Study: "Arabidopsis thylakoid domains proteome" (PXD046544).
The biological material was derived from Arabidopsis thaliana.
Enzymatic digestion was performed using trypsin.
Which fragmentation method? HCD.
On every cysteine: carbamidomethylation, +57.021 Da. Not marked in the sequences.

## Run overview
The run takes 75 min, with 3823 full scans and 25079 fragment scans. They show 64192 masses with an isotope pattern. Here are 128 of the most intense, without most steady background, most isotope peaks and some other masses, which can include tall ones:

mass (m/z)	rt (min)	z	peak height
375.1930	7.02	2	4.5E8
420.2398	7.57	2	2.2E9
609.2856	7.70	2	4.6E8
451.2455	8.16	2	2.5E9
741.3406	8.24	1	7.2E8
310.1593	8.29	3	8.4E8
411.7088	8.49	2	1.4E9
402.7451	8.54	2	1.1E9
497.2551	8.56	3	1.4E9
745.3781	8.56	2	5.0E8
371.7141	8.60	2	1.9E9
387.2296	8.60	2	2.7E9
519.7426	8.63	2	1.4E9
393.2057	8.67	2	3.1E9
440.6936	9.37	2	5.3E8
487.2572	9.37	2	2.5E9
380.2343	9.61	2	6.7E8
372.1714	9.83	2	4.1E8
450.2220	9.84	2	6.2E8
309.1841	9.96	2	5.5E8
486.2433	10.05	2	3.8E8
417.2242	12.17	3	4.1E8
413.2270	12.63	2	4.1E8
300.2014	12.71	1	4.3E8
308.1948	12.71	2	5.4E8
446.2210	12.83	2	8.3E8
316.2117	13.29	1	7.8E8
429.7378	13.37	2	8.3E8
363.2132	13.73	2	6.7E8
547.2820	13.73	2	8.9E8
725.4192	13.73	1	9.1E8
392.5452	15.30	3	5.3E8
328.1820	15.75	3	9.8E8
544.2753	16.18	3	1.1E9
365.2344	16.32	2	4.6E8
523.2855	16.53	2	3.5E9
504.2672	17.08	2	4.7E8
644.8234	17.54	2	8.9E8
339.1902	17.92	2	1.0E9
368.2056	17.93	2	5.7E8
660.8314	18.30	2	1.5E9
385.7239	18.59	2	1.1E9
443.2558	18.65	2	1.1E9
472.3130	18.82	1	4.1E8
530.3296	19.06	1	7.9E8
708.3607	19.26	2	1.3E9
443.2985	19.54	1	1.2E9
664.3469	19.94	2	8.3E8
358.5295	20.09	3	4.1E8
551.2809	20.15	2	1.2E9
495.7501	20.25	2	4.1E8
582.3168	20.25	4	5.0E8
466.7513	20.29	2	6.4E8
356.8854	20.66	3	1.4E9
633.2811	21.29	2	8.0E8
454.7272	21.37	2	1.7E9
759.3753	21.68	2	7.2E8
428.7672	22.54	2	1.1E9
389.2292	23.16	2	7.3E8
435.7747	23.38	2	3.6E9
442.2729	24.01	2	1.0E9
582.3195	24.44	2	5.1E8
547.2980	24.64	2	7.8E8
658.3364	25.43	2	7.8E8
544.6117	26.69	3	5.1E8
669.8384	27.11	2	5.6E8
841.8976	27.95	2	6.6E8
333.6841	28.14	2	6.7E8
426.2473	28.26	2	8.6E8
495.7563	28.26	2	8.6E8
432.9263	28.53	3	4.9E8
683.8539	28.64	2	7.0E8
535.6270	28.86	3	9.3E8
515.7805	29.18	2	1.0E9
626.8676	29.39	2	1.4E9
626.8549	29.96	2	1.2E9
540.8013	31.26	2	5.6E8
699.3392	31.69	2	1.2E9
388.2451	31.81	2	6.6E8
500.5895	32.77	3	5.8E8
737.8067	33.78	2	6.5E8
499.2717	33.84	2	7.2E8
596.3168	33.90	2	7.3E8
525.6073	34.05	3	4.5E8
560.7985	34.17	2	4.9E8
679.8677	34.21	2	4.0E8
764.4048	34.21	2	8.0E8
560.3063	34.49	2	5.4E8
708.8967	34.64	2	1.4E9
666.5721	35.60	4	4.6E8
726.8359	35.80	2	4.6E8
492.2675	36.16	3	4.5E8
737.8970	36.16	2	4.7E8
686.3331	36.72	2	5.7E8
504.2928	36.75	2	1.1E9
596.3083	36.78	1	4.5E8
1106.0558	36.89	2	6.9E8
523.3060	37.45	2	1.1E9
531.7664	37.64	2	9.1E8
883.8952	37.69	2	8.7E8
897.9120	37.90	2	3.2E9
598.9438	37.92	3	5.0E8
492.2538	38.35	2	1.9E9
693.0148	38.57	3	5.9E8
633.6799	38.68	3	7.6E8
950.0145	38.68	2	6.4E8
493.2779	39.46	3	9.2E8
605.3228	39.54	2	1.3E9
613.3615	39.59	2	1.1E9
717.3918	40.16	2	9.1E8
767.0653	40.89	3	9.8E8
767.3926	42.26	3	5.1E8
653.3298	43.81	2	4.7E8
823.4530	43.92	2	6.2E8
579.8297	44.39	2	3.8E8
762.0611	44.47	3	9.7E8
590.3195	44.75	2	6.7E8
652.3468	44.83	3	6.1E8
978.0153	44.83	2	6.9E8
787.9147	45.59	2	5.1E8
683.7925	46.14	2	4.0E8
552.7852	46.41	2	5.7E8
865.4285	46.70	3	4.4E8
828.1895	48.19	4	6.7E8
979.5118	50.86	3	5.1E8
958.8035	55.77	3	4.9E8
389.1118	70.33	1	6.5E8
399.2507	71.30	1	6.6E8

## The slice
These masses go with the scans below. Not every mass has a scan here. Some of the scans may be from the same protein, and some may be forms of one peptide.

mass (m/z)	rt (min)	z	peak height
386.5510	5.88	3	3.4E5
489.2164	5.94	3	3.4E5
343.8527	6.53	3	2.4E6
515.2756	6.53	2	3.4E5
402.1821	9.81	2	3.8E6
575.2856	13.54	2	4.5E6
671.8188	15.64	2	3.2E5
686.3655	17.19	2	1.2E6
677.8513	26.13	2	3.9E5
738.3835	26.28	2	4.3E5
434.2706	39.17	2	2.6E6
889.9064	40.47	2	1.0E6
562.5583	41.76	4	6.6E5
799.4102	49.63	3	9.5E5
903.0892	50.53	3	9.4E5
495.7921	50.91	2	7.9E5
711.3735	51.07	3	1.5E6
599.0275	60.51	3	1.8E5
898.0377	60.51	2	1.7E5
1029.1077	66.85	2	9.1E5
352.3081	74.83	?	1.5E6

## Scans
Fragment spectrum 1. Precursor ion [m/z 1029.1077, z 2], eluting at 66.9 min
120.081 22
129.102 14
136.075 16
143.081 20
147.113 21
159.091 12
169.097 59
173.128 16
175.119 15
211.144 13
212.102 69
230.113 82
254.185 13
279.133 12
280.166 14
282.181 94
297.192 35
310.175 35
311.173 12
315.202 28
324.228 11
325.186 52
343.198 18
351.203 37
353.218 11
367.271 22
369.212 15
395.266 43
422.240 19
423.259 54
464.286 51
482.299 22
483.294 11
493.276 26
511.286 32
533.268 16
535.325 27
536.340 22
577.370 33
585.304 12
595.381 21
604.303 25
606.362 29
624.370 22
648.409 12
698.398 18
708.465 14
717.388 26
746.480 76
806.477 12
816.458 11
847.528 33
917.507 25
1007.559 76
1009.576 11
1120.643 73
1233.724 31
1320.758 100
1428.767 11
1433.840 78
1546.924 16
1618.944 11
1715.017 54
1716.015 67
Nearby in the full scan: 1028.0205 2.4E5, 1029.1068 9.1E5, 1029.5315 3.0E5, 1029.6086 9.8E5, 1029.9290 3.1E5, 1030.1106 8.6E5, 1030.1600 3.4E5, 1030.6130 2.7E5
Ranking:
* AASLPAIISLLCTPLILYK	confident, 99%
From: Dicarboxylate transporter 2.1, chloroplastic (DIT2-1, Q9FMF7)
Ions assigned: 129.102 -> y1-18; 136.075 -> imm. Y; 143.081 -> b2; 147.113 -> y1; 169.097 -> int PA; 211.144 -> int LP; 212.102 -> b3-18; 230.113 -> b3; 282.181 -> int LPA; 310.175 -> y2; 315.202 -> a4; 324.228 -> int PLI; 325.186 -> b4-18; 343.198 -> b4; 369.212 -> int ASLP; 395.266 -> int LPAI; 422.240 -> b5-18; 423.259 -> y3; 482.299 -> int PAIIS; 483.294 -> a6; 493.276 -> b6-18; 511.286 -> b6; 536.340 -> y4; 595.381 -> int PAIISL; 606.362 -> b7-18; 624.370 -> b7; 746.480 -> y6; 806.477 -> b9-18; 847.528 -> y7; 1007.559 -> y8; 1120.643 -> y9; 1233.724 -> y10; 1320.758 -> y11; 1433.840 -> y12; 1546.924 -> y13; 1715.017 -> y15; 1716.015 -> y15 M+1

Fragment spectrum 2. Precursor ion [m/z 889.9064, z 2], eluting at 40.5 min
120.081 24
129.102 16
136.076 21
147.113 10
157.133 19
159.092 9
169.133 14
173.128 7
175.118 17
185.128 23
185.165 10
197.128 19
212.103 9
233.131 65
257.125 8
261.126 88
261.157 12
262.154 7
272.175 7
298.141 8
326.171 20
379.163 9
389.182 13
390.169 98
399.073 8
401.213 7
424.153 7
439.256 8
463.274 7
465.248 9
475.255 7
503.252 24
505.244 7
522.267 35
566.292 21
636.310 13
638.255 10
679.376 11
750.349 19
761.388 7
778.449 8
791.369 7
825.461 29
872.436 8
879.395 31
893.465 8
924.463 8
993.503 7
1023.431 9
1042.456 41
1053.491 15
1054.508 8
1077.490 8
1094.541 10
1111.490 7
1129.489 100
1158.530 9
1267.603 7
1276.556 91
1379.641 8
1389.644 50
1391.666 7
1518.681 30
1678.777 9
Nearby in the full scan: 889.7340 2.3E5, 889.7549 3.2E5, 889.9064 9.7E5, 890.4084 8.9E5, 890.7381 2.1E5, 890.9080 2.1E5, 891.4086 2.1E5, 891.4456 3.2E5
Ranking:
* M[+15.9949]LELFSYENNPYSR	confident, 99%
From: hypothetical protein (AT9943_LOCUS15162, A0A7G2EYL9)
Ions assigned: 120.081 -> imm. F; 136.076 -> imm. Y; 175.118 -> y1; 197.128 -> b2-64; 212.103 -> int NP; 233.131 -> a2; 261.126 -> b2; 261.157 -> int LF; 262.154 -> y2; 326.171 -> b3-64; 390.169 -> b3; 439.256 -> b4-64; 475.255 -> a4; 503.252 -> b4; 505.244 -> y4-17; 522.267 -> y4; 636.310 -> y5; 750.349 -> y6; 879.395 -> y7; 1042.456 -> y8; 1129.489 -> y9; 1276.556 -> y10; 1389.644 -> y11; 1518.681 -> y12

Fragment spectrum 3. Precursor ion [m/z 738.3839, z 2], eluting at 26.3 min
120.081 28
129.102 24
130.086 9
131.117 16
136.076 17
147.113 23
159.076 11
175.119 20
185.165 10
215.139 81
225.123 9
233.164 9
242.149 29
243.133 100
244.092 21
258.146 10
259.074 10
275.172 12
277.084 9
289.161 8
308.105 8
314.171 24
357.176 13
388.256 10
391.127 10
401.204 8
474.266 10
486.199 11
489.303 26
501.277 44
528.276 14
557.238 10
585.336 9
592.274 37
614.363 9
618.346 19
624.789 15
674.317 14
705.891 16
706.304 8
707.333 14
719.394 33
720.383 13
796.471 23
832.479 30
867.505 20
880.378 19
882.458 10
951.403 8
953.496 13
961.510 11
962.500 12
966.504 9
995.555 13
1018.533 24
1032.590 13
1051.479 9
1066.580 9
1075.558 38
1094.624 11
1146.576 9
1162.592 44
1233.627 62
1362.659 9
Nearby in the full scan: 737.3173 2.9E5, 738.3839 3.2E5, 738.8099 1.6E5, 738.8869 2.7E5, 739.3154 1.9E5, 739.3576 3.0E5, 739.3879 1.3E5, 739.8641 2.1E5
Ranking:
* IEASGGELTETLQK	confident, 99%
From: Pentatricopeptide repeat-containing protein At5g04810, chloroplastic (PPR4, Q0WMY5)
Ions assigned: 129.102 -> y1-18; 130.086 -> y1-17; 147.113 -> y1; 159.076 -> int AS; 215.139 -> a2; 225.123 -> b2-18; 242.149 -> int LQ; 243.133 -> b2; 244.092 -> int GGE; 258.146 -> y2-17; 275.172 -> y2; 314.171 -> b3; 357.176 -> int GGEL; 388.256 -> y3; 401.204 -> b4; 489.303 -> y4; 618.346 -> y5; 719.394 -> y6; 832.479 -> y7; 961.510 -> y8; 1018.533 -> y9; 1075.558 -> y10; 1162.592 -> y11; 1233.627 -> y12; 1362.659 -> y13

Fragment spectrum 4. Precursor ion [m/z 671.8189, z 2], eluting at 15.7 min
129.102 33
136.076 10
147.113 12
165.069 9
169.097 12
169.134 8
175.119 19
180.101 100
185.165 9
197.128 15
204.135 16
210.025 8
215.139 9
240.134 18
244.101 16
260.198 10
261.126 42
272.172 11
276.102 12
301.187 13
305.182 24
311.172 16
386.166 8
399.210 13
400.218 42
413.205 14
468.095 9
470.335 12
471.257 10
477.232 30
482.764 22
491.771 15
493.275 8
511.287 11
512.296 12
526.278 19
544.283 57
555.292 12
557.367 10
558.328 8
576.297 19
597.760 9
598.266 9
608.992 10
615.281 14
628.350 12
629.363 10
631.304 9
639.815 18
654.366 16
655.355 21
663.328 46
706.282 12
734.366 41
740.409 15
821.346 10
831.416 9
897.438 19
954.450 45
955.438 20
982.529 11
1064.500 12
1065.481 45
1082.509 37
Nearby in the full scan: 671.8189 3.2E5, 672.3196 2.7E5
Ranking:
* IM[+15.9949]QGYASVGDTGK	confident, 99%
From: Pentatricopeptide repeat-containing protein At5g04810, chloroplastic (PPR4, Q0WMY5)
Ions assigned: 129.102 -> y1-18; 136.076 -> imm. Y; 147.113 -> y1; 197.128 -> b2-64; 204.135 -> y2; 261.126 -> b2; 305.182 -> y3; 477.232 -> y5; 576.297 -> y6; 615.281 -> y12^2; 639.815 -> precursor-64^2; 663.328 -> y7; 734.366 -> y8; 897.438 -> y9; 954.450 -> y10; 1064.500 -> y11-18; 1065.481 -> y11-17; 1082.509 -> y11

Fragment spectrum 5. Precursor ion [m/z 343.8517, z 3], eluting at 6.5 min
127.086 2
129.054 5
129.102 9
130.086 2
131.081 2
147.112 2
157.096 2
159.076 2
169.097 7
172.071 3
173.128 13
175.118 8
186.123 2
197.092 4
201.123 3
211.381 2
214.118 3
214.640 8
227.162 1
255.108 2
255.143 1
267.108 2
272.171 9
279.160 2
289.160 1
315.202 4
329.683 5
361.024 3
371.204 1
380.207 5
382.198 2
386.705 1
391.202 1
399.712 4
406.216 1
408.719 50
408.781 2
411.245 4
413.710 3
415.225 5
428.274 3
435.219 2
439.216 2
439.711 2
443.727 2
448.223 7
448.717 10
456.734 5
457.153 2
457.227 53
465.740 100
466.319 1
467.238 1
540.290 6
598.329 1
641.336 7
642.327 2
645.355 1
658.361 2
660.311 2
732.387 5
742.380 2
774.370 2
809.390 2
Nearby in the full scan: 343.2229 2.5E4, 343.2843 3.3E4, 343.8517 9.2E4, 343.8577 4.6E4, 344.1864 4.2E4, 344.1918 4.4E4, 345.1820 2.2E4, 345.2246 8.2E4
Ranking:
* VNGTTERPR	confident, 99%
From: Large ribosomal subunit protein uL18c (RPL18, Q9SX68)
Ions assigned: 131.081 -> int GT-28; 159.076 -> int GT; 172.071 -> int NG; 175.118 -> y1; 186.123 -> a2; 197.092 -> b2-17; 214.118 -> b2; 214.640 -> y3^2; 255.143 -> y2-17; 272.171 -> y2; 279.160 -> y4^2; 329.683 -> y5^2; 371.204 -> y6-18^2; 380.207 -> y6^2; 399.712 -> y7-18^2; 408.719 -> y7^2; 411.245 -> y3-17; 428.274 -> y3; 456.734 -> y8-18^2; 457.227 -> y8-17^2; 465.740 -> y8^2; 540.290 -> y4-17; 641.336 -> y5-17; 658.361 -> y5; 742.380 -> y6-17

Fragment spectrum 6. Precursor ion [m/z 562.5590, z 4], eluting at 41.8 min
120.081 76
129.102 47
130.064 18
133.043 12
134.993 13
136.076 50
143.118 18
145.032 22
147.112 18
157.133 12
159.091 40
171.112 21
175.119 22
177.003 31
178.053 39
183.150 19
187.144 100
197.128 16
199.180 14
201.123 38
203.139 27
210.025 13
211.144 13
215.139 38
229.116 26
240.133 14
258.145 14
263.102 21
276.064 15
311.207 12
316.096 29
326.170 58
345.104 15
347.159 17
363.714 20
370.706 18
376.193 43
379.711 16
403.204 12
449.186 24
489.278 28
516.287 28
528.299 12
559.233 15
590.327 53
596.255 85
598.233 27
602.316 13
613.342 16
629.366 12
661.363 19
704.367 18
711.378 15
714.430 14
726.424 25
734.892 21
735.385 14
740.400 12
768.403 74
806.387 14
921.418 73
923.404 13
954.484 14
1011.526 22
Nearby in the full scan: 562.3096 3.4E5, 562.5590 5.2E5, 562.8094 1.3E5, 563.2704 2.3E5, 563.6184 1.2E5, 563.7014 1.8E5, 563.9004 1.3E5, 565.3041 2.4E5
Ranking:
* FKLEDSAEVKPYIPLLNNR isolated at M+1	likely, 80%
* none of these	unlikely, 20%
From: Tripeptidyl-peptidase 2 (TPP2, F4JVN6), if the peptide is right
Ions assigned: 120.081 -> imm. F; 136.076 -> imm. Y; 175.119 -> y1; 363.714 -> y6^2; 403.204 -> y3; 516.287 -> y4; 629.366 -> y5; 726.424 -> y6

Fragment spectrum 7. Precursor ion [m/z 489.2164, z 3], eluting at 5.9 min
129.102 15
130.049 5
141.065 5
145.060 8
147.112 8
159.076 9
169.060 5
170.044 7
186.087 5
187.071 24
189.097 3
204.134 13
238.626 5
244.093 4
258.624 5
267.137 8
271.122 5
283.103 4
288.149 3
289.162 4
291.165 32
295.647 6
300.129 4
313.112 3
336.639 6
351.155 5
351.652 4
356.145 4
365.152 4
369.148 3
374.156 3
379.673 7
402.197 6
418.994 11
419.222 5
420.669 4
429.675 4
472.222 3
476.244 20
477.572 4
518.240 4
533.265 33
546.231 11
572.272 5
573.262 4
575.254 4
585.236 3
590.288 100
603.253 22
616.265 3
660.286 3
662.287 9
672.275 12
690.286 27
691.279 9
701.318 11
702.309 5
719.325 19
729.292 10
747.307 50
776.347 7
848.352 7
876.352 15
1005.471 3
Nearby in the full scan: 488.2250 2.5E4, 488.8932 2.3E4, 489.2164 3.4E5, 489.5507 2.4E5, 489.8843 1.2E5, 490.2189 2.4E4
Ranking:
* MREEGSGEGGGQSGK	confident, 99%
From: Transmembrane protein (Q8LDU3)
Ions assigned: 129.102 -> y1-18; 145.060 -> int GS; 147.112 -> y1; 159.076 -> int EG-28; 169.060 -> int EG-18; 186.087 -> int GQ; 187.071 -> int EG; 204.134 -> y2; 238.626 -> y5^2; 244.093 -> int GEG; 258.624 -> y6-17^2; 267.137 -> y6^2; 271.122 -> b2-17; 288.149 -> b2; 291.165 -> y3; 295.647 -> y7^2; 300.129 -> int GGGQ; 336.639 -> b6-18^2; 351.652 -> y8-17^2; 365.152 -> b7-18^2; 374.156 -> b7^2; 379.673 -> y9-18^2; 402.197 -> y4-17; 419.222 -> y4; 429.675 -> b8-18^2; 476.244 -> y5; 518.240 -> a4; 533.265 -> y6; 546.231 -> b4; 572.272 -> y7-18; 573.262 -> y7-17; 590.288 -> y7; 603.253 -> b5; 662.287 -> a6; 672.275 -> b6-18; 690.286 -> b6; 701.318 -> y8-18; 702.309 -> y8-17; 719.325 -> y8; 729.292 -> b7-18; 747.307 -> b7; 776.347 -> y9; 848.352 -> a8; 876.352 -> b8

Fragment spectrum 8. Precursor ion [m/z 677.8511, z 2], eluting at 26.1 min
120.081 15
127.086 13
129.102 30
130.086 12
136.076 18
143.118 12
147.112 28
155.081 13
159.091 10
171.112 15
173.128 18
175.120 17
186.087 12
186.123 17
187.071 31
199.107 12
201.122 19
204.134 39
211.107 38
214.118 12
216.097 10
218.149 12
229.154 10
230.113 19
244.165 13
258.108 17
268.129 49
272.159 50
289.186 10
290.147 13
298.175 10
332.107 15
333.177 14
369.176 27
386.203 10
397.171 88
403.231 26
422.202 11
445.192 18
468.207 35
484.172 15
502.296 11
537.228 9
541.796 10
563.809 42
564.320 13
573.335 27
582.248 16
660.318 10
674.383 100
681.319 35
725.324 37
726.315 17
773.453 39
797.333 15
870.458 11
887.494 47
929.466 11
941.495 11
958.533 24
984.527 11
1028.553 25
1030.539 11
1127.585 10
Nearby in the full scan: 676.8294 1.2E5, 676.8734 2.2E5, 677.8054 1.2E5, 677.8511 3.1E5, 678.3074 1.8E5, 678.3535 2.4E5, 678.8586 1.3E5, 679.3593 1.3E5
Ranking:
* IN[-17.0265]GEANVTAVNAAK	likely, 75%
* none of these	unlikely, 25%
From: Uncharacterized protein At1g32220, chloroplastic (At1g32220, Q9FVR6), if the peptide is right
Ions assigned: 129.102 -> y1-18; 130.086 -> y1-17; 143.118 -> int AV-28; 147.112 -> y1; 171.112 -> int AV; 186.087 -> int AN; 186.123 -> int NV-28; 187.071 -> int GE; 201.122 -> y2-17; 211.107 -> b2; 214.118 -> int NV; 218.149 -> y2; 258.108 -> int GEA; 268.129 -> b3; 272.159 -> y3-17; 289.186 -> y3; 369.176 -> a4; 386.203 -> y4-17; 397.171 -> b4; 403.231 -> y4; 468.207 -> b5; 502.296 -> y5; 573.335 -> y6; 582.248 -> b6; 674.383 -> y7; 681.319 -> b7; 773.453 -> y8; 870.458 -> y9-17; 887.494 -> y9; 941.495 -> y10-17; 958.533 -> y10; 1127.585 -> y12-17

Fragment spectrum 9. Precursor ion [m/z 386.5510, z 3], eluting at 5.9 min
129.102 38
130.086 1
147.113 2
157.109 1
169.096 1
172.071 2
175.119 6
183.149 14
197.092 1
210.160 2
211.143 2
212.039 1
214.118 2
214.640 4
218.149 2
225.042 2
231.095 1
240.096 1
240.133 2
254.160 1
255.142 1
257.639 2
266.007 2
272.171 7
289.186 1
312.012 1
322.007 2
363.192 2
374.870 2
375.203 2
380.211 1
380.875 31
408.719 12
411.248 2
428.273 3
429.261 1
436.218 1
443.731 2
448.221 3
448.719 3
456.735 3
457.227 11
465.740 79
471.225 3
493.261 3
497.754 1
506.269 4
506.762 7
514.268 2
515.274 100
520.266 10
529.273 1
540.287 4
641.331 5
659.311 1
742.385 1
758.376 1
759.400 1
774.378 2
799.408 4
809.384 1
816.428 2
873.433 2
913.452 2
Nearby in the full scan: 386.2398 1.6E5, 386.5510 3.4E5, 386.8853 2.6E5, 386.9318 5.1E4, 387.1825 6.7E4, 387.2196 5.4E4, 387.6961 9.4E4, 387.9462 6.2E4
Relative to scan 5, the neutral mass is about 128.10 Da heavier. Shared peaks include that scan's y1, y2, y3, y3^2, y6^2, y7^2 and y8^2.
Ranking:
* KVNGTTERPR	confident, 99%
From: Large ribosomal subunit protein uL18c (RPL18, Q9SX68)
Ions assigned: 157.109 -> y1-18; 172.071 -> int NG; 175.119 -> y1; 210.160 -> b2-18; 211.143 -> b2-17; 214.118 -> int VN; 214.640 -> y3^2; 231.095 -> int TE; 254.160 -> y2-18; 255.142 -> y2-17; 272.171 -> y2; 380.211 -> y6^2; 380.875 -> precursor-17^3; 408.719 -> y7^2; 411.248 -> y3-17; 428.273 -> y3; 456.735 -> y8-18^2; 457.227 -> y8-17^2; 465.740 -> y8^2; 506.269 -> y9-18^2; 506.762 -> y9-17^2; 515.274 -> y9^2; 540.287 -> y4-17; 641.331 -> y5-17; 742.385 -> y6-17; 799.408 -> y7-17; 816.428 -> y7; 913.452 -> y8-17

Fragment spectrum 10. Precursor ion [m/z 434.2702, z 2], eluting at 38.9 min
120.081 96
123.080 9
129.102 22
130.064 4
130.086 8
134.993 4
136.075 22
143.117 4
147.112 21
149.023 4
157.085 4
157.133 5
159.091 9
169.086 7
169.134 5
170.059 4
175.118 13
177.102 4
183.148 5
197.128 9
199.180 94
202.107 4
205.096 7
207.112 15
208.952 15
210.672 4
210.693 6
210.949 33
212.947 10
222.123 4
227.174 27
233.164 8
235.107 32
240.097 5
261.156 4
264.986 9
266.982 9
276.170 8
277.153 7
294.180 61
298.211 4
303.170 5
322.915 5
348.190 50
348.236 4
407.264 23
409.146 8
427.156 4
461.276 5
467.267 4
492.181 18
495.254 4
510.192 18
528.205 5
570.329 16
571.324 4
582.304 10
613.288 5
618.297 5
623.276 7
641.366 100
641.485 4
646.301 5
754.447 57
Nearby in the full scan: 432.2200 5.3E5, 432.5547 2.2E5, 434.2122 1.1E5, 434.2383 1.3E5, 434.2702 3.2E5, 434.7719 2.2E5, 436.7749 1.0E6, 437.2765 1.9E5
Ranking:
* ILAYLFK	confident, 99%
From: hypothetical protein (AT9943_LOCUS15162, A0A7G2EYL9)
Ions assigned: 120.081 -> imm. F; 129.102 -> y1-18; 130.086 -> y1-17; 136.075 -> imm. Y; 147.112 -> y1; 199.180 -> a2; 207.112 -> int AY-28; 227.174 -> b2; 235.107 -> int AY; 276.170 -> y2-18; 277.153 -> y2-17; 294.180 -> y2; 298.211 -> b3; 348.190 -> int LAY; 407.264 -> y3; 461.276 -> b4; 570.329 -> y4; 641.366 -> y5; 754.447 -> y6

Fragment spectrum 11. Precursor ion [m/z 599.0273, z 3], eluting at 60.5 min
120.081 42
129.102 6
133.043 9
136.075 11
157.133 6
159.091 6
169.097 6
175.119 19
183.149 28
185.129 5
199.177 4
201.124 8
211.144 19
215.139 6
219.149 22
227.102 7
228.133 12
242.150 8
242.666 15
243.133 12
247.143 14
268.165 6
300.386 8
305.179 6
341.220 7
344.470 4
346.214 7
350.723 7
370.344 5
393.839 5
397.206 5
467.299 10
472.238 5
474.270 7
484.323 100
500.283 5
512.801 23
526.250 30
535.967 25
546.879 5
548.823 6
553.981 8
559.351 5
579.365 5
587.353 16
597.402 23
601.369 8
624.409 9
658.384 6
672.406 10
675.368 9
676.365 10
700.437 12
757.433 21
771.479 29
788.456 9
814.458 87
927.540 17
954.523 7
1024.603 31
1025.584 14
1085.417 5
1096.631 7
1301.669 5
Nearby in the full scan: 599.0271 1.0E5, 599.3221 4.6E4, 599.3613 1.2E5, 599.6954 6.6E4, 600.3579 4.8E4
Ranking:
* FVVQLLAPLGCLPIVR	confident, 99%
From: GDSL esterase/lipase ESM1 (ESM1, Q9LJG3)
Ions assigned: 120.081 -> imm. F; 133.043 -> imm. C(cam); 157.133 -> int LA-28; 169.097 -> int AP; 175.119 -> y1; 183.149 -> int PL-28; 185.129 -> int LA; 211.144 -> int PL; 219.149 -> a2; 228.133 -> int VQ; 242.150 -> int QL; 242.666 -> y4^2; 247.143 -> b2; 268.165 -> int PLG; 341.220 -> int VQL; 346.214 -> b3; 467.299 -> y4-17; 474.270 -> b4; 484.323 -> y4; 512.801 -> y9^2; 587.353 -> b5; 597.402 -> y5; 700.437 -> b6; 757.433 -> y6; 771.479 -> b7; 814.458 -> y7; 927.540 -> y8; 1024.603 -> y9

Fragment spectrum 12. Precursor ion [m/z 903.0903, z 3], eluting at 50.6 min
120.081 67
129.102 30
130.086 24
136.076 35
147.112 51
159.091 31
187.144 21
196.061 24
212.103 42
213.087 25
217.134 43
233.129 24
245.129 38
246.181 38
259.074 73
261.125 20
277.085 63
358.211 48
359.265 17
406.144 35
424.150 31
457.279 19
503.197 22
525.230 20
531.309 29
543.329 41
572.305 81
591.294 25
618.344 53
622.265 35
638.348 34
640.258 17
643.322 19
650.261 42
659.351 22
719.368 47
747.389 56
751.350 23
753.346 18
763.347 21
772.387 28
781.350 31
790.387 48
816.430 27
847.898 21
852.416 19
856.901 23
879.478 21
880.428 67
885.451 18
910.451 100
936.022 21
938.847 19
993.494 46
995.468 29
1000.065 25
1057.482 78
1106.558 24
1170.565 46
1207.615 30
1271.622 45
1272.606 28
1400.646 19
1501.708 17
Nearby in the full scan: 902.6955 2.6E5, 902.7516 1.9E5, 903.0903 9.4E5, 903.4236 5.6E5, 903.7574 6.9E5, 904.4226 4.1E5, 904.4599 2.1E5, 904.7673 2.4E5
Ranking:
* EM[+15.9949]FPFLVDPNTETLM[+15.9949]YESGDIVK	confident, 99%
From: hypothetical protein (AT9943_LOCUS15162, A0A7G2EYL9)
Ions assigned: 120.081 -> imm. F; 129.102 -> y1-18; 130.086 -> y1-17; 136.076 -> imm. Y; 147.112 -> y1; 212.103 -> int PN; 213.087 -> b2-64; 217.134 -> int FP-28; 233.129 -> int LM[+15.9949]-28; 245.129 -> int FP; 246.181 -> y2; 259.074 -> b2-18; 261.125 -> int LM[+15.9949]; 277.085 -> b2; 358.211 -> int PFL; 359.265 -> y3; 406.144 -> b3-18; 424.150 -> b3; 457.279 -> int PFLV; 503.197 -> b4-18; 531.309 -> y5; 572.305 -> int PFLVD; 618.344 -> y6; 650.261 -> b5-18; 747.389 -> y7; 751.350 -> y13^2; 763.347 -> b6-18; 781.350 -> b6; 816.430 -> b7-64; 847.898 -> y15-18^2; 856.901 -> y15^2; 880.428 -> b7; 910.451 -> y8; 995.468 -> b8; 1057.482 -> y9; 1170.565 -> y10; 1207.615 -> y11-64; 1271.622 -> y11; 1400.646 -> y12; 1501.708 -> y13

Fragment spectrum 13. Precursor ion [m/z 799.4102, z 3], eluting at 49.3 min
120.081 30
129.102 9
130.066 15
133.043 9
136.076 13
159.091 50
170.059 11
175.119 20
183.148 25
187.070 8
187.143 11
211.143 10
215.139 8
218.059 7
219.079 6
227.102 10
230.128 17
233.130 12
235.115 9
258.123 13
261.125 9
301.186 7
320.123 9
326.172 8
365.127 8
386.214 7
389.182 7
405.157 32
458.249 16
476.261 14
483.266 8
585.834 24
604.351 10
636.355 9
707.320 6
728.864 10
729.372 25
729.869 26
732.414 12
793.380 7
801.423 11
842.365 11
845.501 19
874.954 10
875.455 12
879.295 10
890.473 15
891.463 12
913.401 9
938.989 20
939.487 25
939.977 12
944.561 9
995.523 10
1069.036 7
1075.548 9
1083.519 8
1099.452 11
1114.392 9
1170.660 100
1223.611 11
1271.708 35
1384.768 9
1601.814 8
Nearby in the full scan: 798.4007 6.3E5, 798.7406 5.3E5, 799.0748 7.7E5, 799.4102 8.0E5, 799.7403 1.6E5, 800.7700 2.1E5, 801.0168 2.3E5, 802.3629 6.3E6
Ranking:
* GISM[+15.9949]TGFVSWFIWRSAYLTR isolated at M+2	unlikely, 35%
* none of these	likely, 65%
Ions assigned: 120.081 -> imm. F; 136.076 -> imm. Y; 159.091 -> imm. W; 175.119 -> y1; 995.523 -> y16^2; 1069.036 -> y17^2

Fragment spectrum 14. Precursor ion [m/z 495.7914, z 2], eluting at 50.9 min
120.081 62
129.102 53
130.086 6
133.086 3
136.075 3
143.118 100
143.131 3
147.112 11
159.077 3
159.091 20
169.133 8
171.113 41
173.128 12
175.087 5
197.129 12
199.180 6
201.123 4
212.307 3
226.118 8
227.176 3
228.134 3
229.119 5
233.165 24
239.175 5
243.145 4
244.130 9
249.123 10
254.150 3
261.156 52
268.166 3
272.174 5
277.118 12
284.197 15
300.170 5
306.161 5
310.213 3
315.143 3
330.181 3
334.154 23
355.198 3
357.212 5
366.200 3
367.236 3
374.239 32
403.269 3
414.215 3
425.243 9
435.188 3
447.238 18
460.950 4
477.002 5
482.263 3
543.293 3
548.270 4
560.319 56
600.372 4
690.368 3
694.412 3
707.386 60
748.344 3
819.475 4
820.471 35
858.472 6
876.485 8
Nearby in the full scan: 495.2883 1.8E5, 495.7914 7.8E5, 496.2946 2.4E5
Ranking:
* GLLFWLNK	confident, 99%
From: Transmembrane protein (Q8LDU3)
Ions assigned: 120.081 -> imm. F; 129.102 -> y1-18; 130.086 -> y1-17; 143.118 -> a2; 147.112 -> y1; 159.091 -> imm. W; 171.113 -> b2; 199.180 -> int LL-28; 227.176 -> int LL; 228.134 -> int LN; 243.145 -> y2-18; 244.130 -> y2-17; 261.156 -> y2; 272.174 -> int WL-28; 284.197 -> b3; 300.170 -> int WL; 306.161 -> int FW-28; 334.154 -> int FW; 357.212 -> y3-17; 374.239 -> y3; 414.215 -> int WLN; 447.238 -> int LFW; 543.293 -> y4-17; 560.319 -> y4; 707.386 -> y5; 820.471 -> y6

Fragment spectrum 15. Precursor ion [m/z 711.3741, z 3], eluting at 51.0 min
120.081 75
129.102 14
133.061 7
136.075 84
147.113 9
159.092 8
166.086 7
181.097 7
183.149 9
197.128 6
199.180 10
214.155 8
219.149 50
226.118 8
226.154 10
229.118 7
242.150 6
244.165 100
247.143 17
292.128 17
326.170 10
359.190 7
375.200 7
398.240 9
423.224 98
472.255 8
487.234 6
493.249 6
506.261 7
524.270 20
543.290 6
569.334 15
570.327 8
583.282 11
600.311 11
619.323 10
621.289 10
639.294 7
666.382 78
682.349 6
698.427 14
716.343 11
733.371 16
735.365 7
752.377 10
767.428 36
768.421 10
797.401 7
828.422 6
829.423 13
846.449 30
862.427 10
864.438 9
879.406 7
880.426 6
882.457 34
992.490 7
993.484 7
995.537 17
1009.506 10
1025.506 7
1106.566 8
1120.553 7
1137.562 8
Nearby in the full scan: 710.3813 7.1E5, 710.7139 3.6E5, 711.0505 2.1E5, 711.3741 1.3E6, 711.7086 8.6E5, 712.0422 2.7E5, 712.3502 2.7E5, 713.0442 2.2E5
Ranking:
* FVGPAFNLYQLDTPPLDPK	confident, 99%
From: Transmembrane protein (Q8LDU3)
Ions assigned: 120.081 -> imm. F; 129.102 -> y1-18; 136.075 -> imm. Y; 147.113 -> y1; 214.155 -> int QL-28; 219.149 -> a2; 226.118 -> int GPA; 226.154 -> y2-18; 229.118 -> int LD; 242.150 -> int QL; 244.165 -> y2; 247.143 -> b2; 292.128 -> int YQ; 326.170 -> int PLD; 359.190 -> y3; 375.200 -> int FNL; 423.224 -> int PPLD; 472.255 -> b5; 543.290 -> int PAFNL; 569.334 -> y5; 619.323 -> b6; 666.382 -> y6; 716.343 -> b7-17; 733.371 -> b7; 767.428 -> y7; 829.423 -> b8-17; 846.449 -> b8; 864.438 -> y8-18; 882.457 -> y8; 992.490 -> b9-17; 993.484 -> b9-17 M+1; 995.537 -> y9; 1009.506 -> b9; 1106.566 -> y10-17; 1120.553 -> b10-17; 1137.562 -> b10

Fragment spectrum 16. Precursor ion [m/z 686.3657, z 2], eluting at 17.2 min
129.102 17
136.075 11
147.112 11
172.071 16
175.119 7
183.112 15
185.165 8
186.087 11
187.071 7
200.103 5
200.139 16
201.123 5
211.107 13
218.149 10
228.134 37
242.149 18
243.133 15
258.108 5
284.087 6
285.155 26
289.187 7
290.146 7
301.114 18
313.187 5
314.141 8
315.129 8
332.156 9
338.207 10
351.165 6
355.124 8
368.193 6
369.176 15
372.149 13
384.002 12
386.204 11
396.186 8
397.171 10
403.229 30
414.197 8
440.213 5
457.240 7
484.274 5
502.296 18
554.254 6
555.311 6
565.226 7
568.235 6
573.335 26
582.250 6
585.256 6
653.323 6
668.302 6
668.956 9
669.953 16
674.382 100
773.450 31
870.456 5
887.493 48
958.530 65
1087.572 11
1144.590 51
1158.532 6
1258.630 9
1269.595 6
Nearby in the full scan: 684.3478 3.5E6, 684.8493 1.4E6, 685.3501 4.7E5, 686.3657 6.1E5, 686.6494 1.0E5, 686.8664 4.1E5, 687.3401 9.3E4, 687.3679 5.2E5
Ranking:
* INGEANVTAVNAAK	confident, 99%
From: Uncharacterized protein At1g32220, chloroplastic (At1g32220, Q9FVR6)
Ions assigned: 129.102 -> y1-18; 147.112 -> y1; 172.071 -> int NG; 186.087 -> int AN; 187.071 -> int GE; 200.139 -> a2; 201.123 -> y2-17; 211.107 -> b2-17; 218.149 -> y2; 228.134 -> b2; 258.108 -> int GEA; 285.155 -> b3; 289.187 -> y3; 301.114 -> int NGE; 315.129 -> int EAN; 372.149 -> int NGEA; 386.204 -> y4-17; 396.186 -> b4-18; 397.171 -> b4-17; 403.229 -> y4; 414.197 -> b4; 502.296 -> y5; 573.335 -> y6; 582.250 -> b6-17; 674.382 -> y7; 773.450 -> y8; 887.493 -> y9; 958.530 -> y10; 1087.572 -> y11; 1144.590 -> y12; 1258.630 -> y13

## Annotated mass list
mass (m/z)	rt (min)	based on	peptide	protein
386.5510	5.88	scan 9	KVNGTTERPR	RPL18
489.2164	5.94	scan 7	MREEGSGEGGGQSGK	Transmembrane protein (Q8LDU3)
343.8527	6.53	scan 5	VNGTTERPR	RPL18
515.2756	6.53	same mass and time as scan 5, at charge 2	VNGTTERPR	RPL18
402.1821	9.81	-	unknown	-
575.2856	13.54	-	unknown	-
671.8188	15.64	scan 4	IM[+15.9949]QGYASVGDTGK	PPR4
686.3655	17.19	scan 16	INGEANVTAVNAAK	At1g32220
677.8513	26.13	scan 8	IN[-17.0265]GEANVTAVNAAK (uncertain)	At1g32220, if the peptide is right
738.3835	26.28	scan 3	IEASGGELTETLQK	PPR4
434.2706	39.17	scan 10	ILAYLFK	hypothetical protein (A0A7G2EYL9)
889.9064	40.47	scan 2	M[+15.9949]LELFSYENNPYSR	hypothetical protein (A0A7G2EYL9)
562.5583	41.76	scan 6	FKLEDSAEVKPYIPLLNNR isolated at M+1 (uncertain)	TPP2, if the peptide is right
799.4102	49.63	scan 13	GISM[+15.9949]TGFVSWFIWRSAYLTR isolated at M+2 (only a guess)	-
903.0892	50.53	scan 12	EM[+15.9949]FPFLVDPNTETLM[+15.9949]YESGDIVK	hypothetical protein (A0A7G2EYL9)
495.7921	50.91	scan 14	GLLFWLNK	Transmembrane protein (Q8LDU3)
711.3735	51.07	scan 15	FVGPAFNLYQLDTPPLDPK	Transmembrane protein (Q8LDU3)
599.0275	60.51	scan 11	FVVQLLAPLGCLPIVR	ESM1
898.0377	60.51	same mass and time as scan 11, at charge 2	FVVQLLAPLGCLPIVR	ESM1
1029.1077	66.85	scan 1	AASLPAIISLLCTPLILYK	DIT2-1
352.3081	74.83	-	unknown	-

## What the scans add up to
- Scans 2, 10 and 12: 3 peptides of hypothetical protein (AT9943_LOCUS15162, A0A7G2EYL9). These scans cover residues 820-842, 892-905 and 960-966 of its 974 residues.
- Scans 3 and 4: 2 peptides of Pentatricopeptide repeat-containing protein At5g04810, chloroplastic (PPR4, Q0WMY5). These scans cover residues 665-677 and 888-901 of its 952 residues.
- Scans 5 and 9: 2 peptides of Large ribosomal subunit protein uL18c (RPL18, Q9SX68). These scans cover residues 67-76 of its 170 residues.
- Scans 7, 14 and 15: 3 peptides of Transmembrane protein (Q8LDU3). These scans cover residues 69-83, 110-117 and 135-153 of its 158 residues.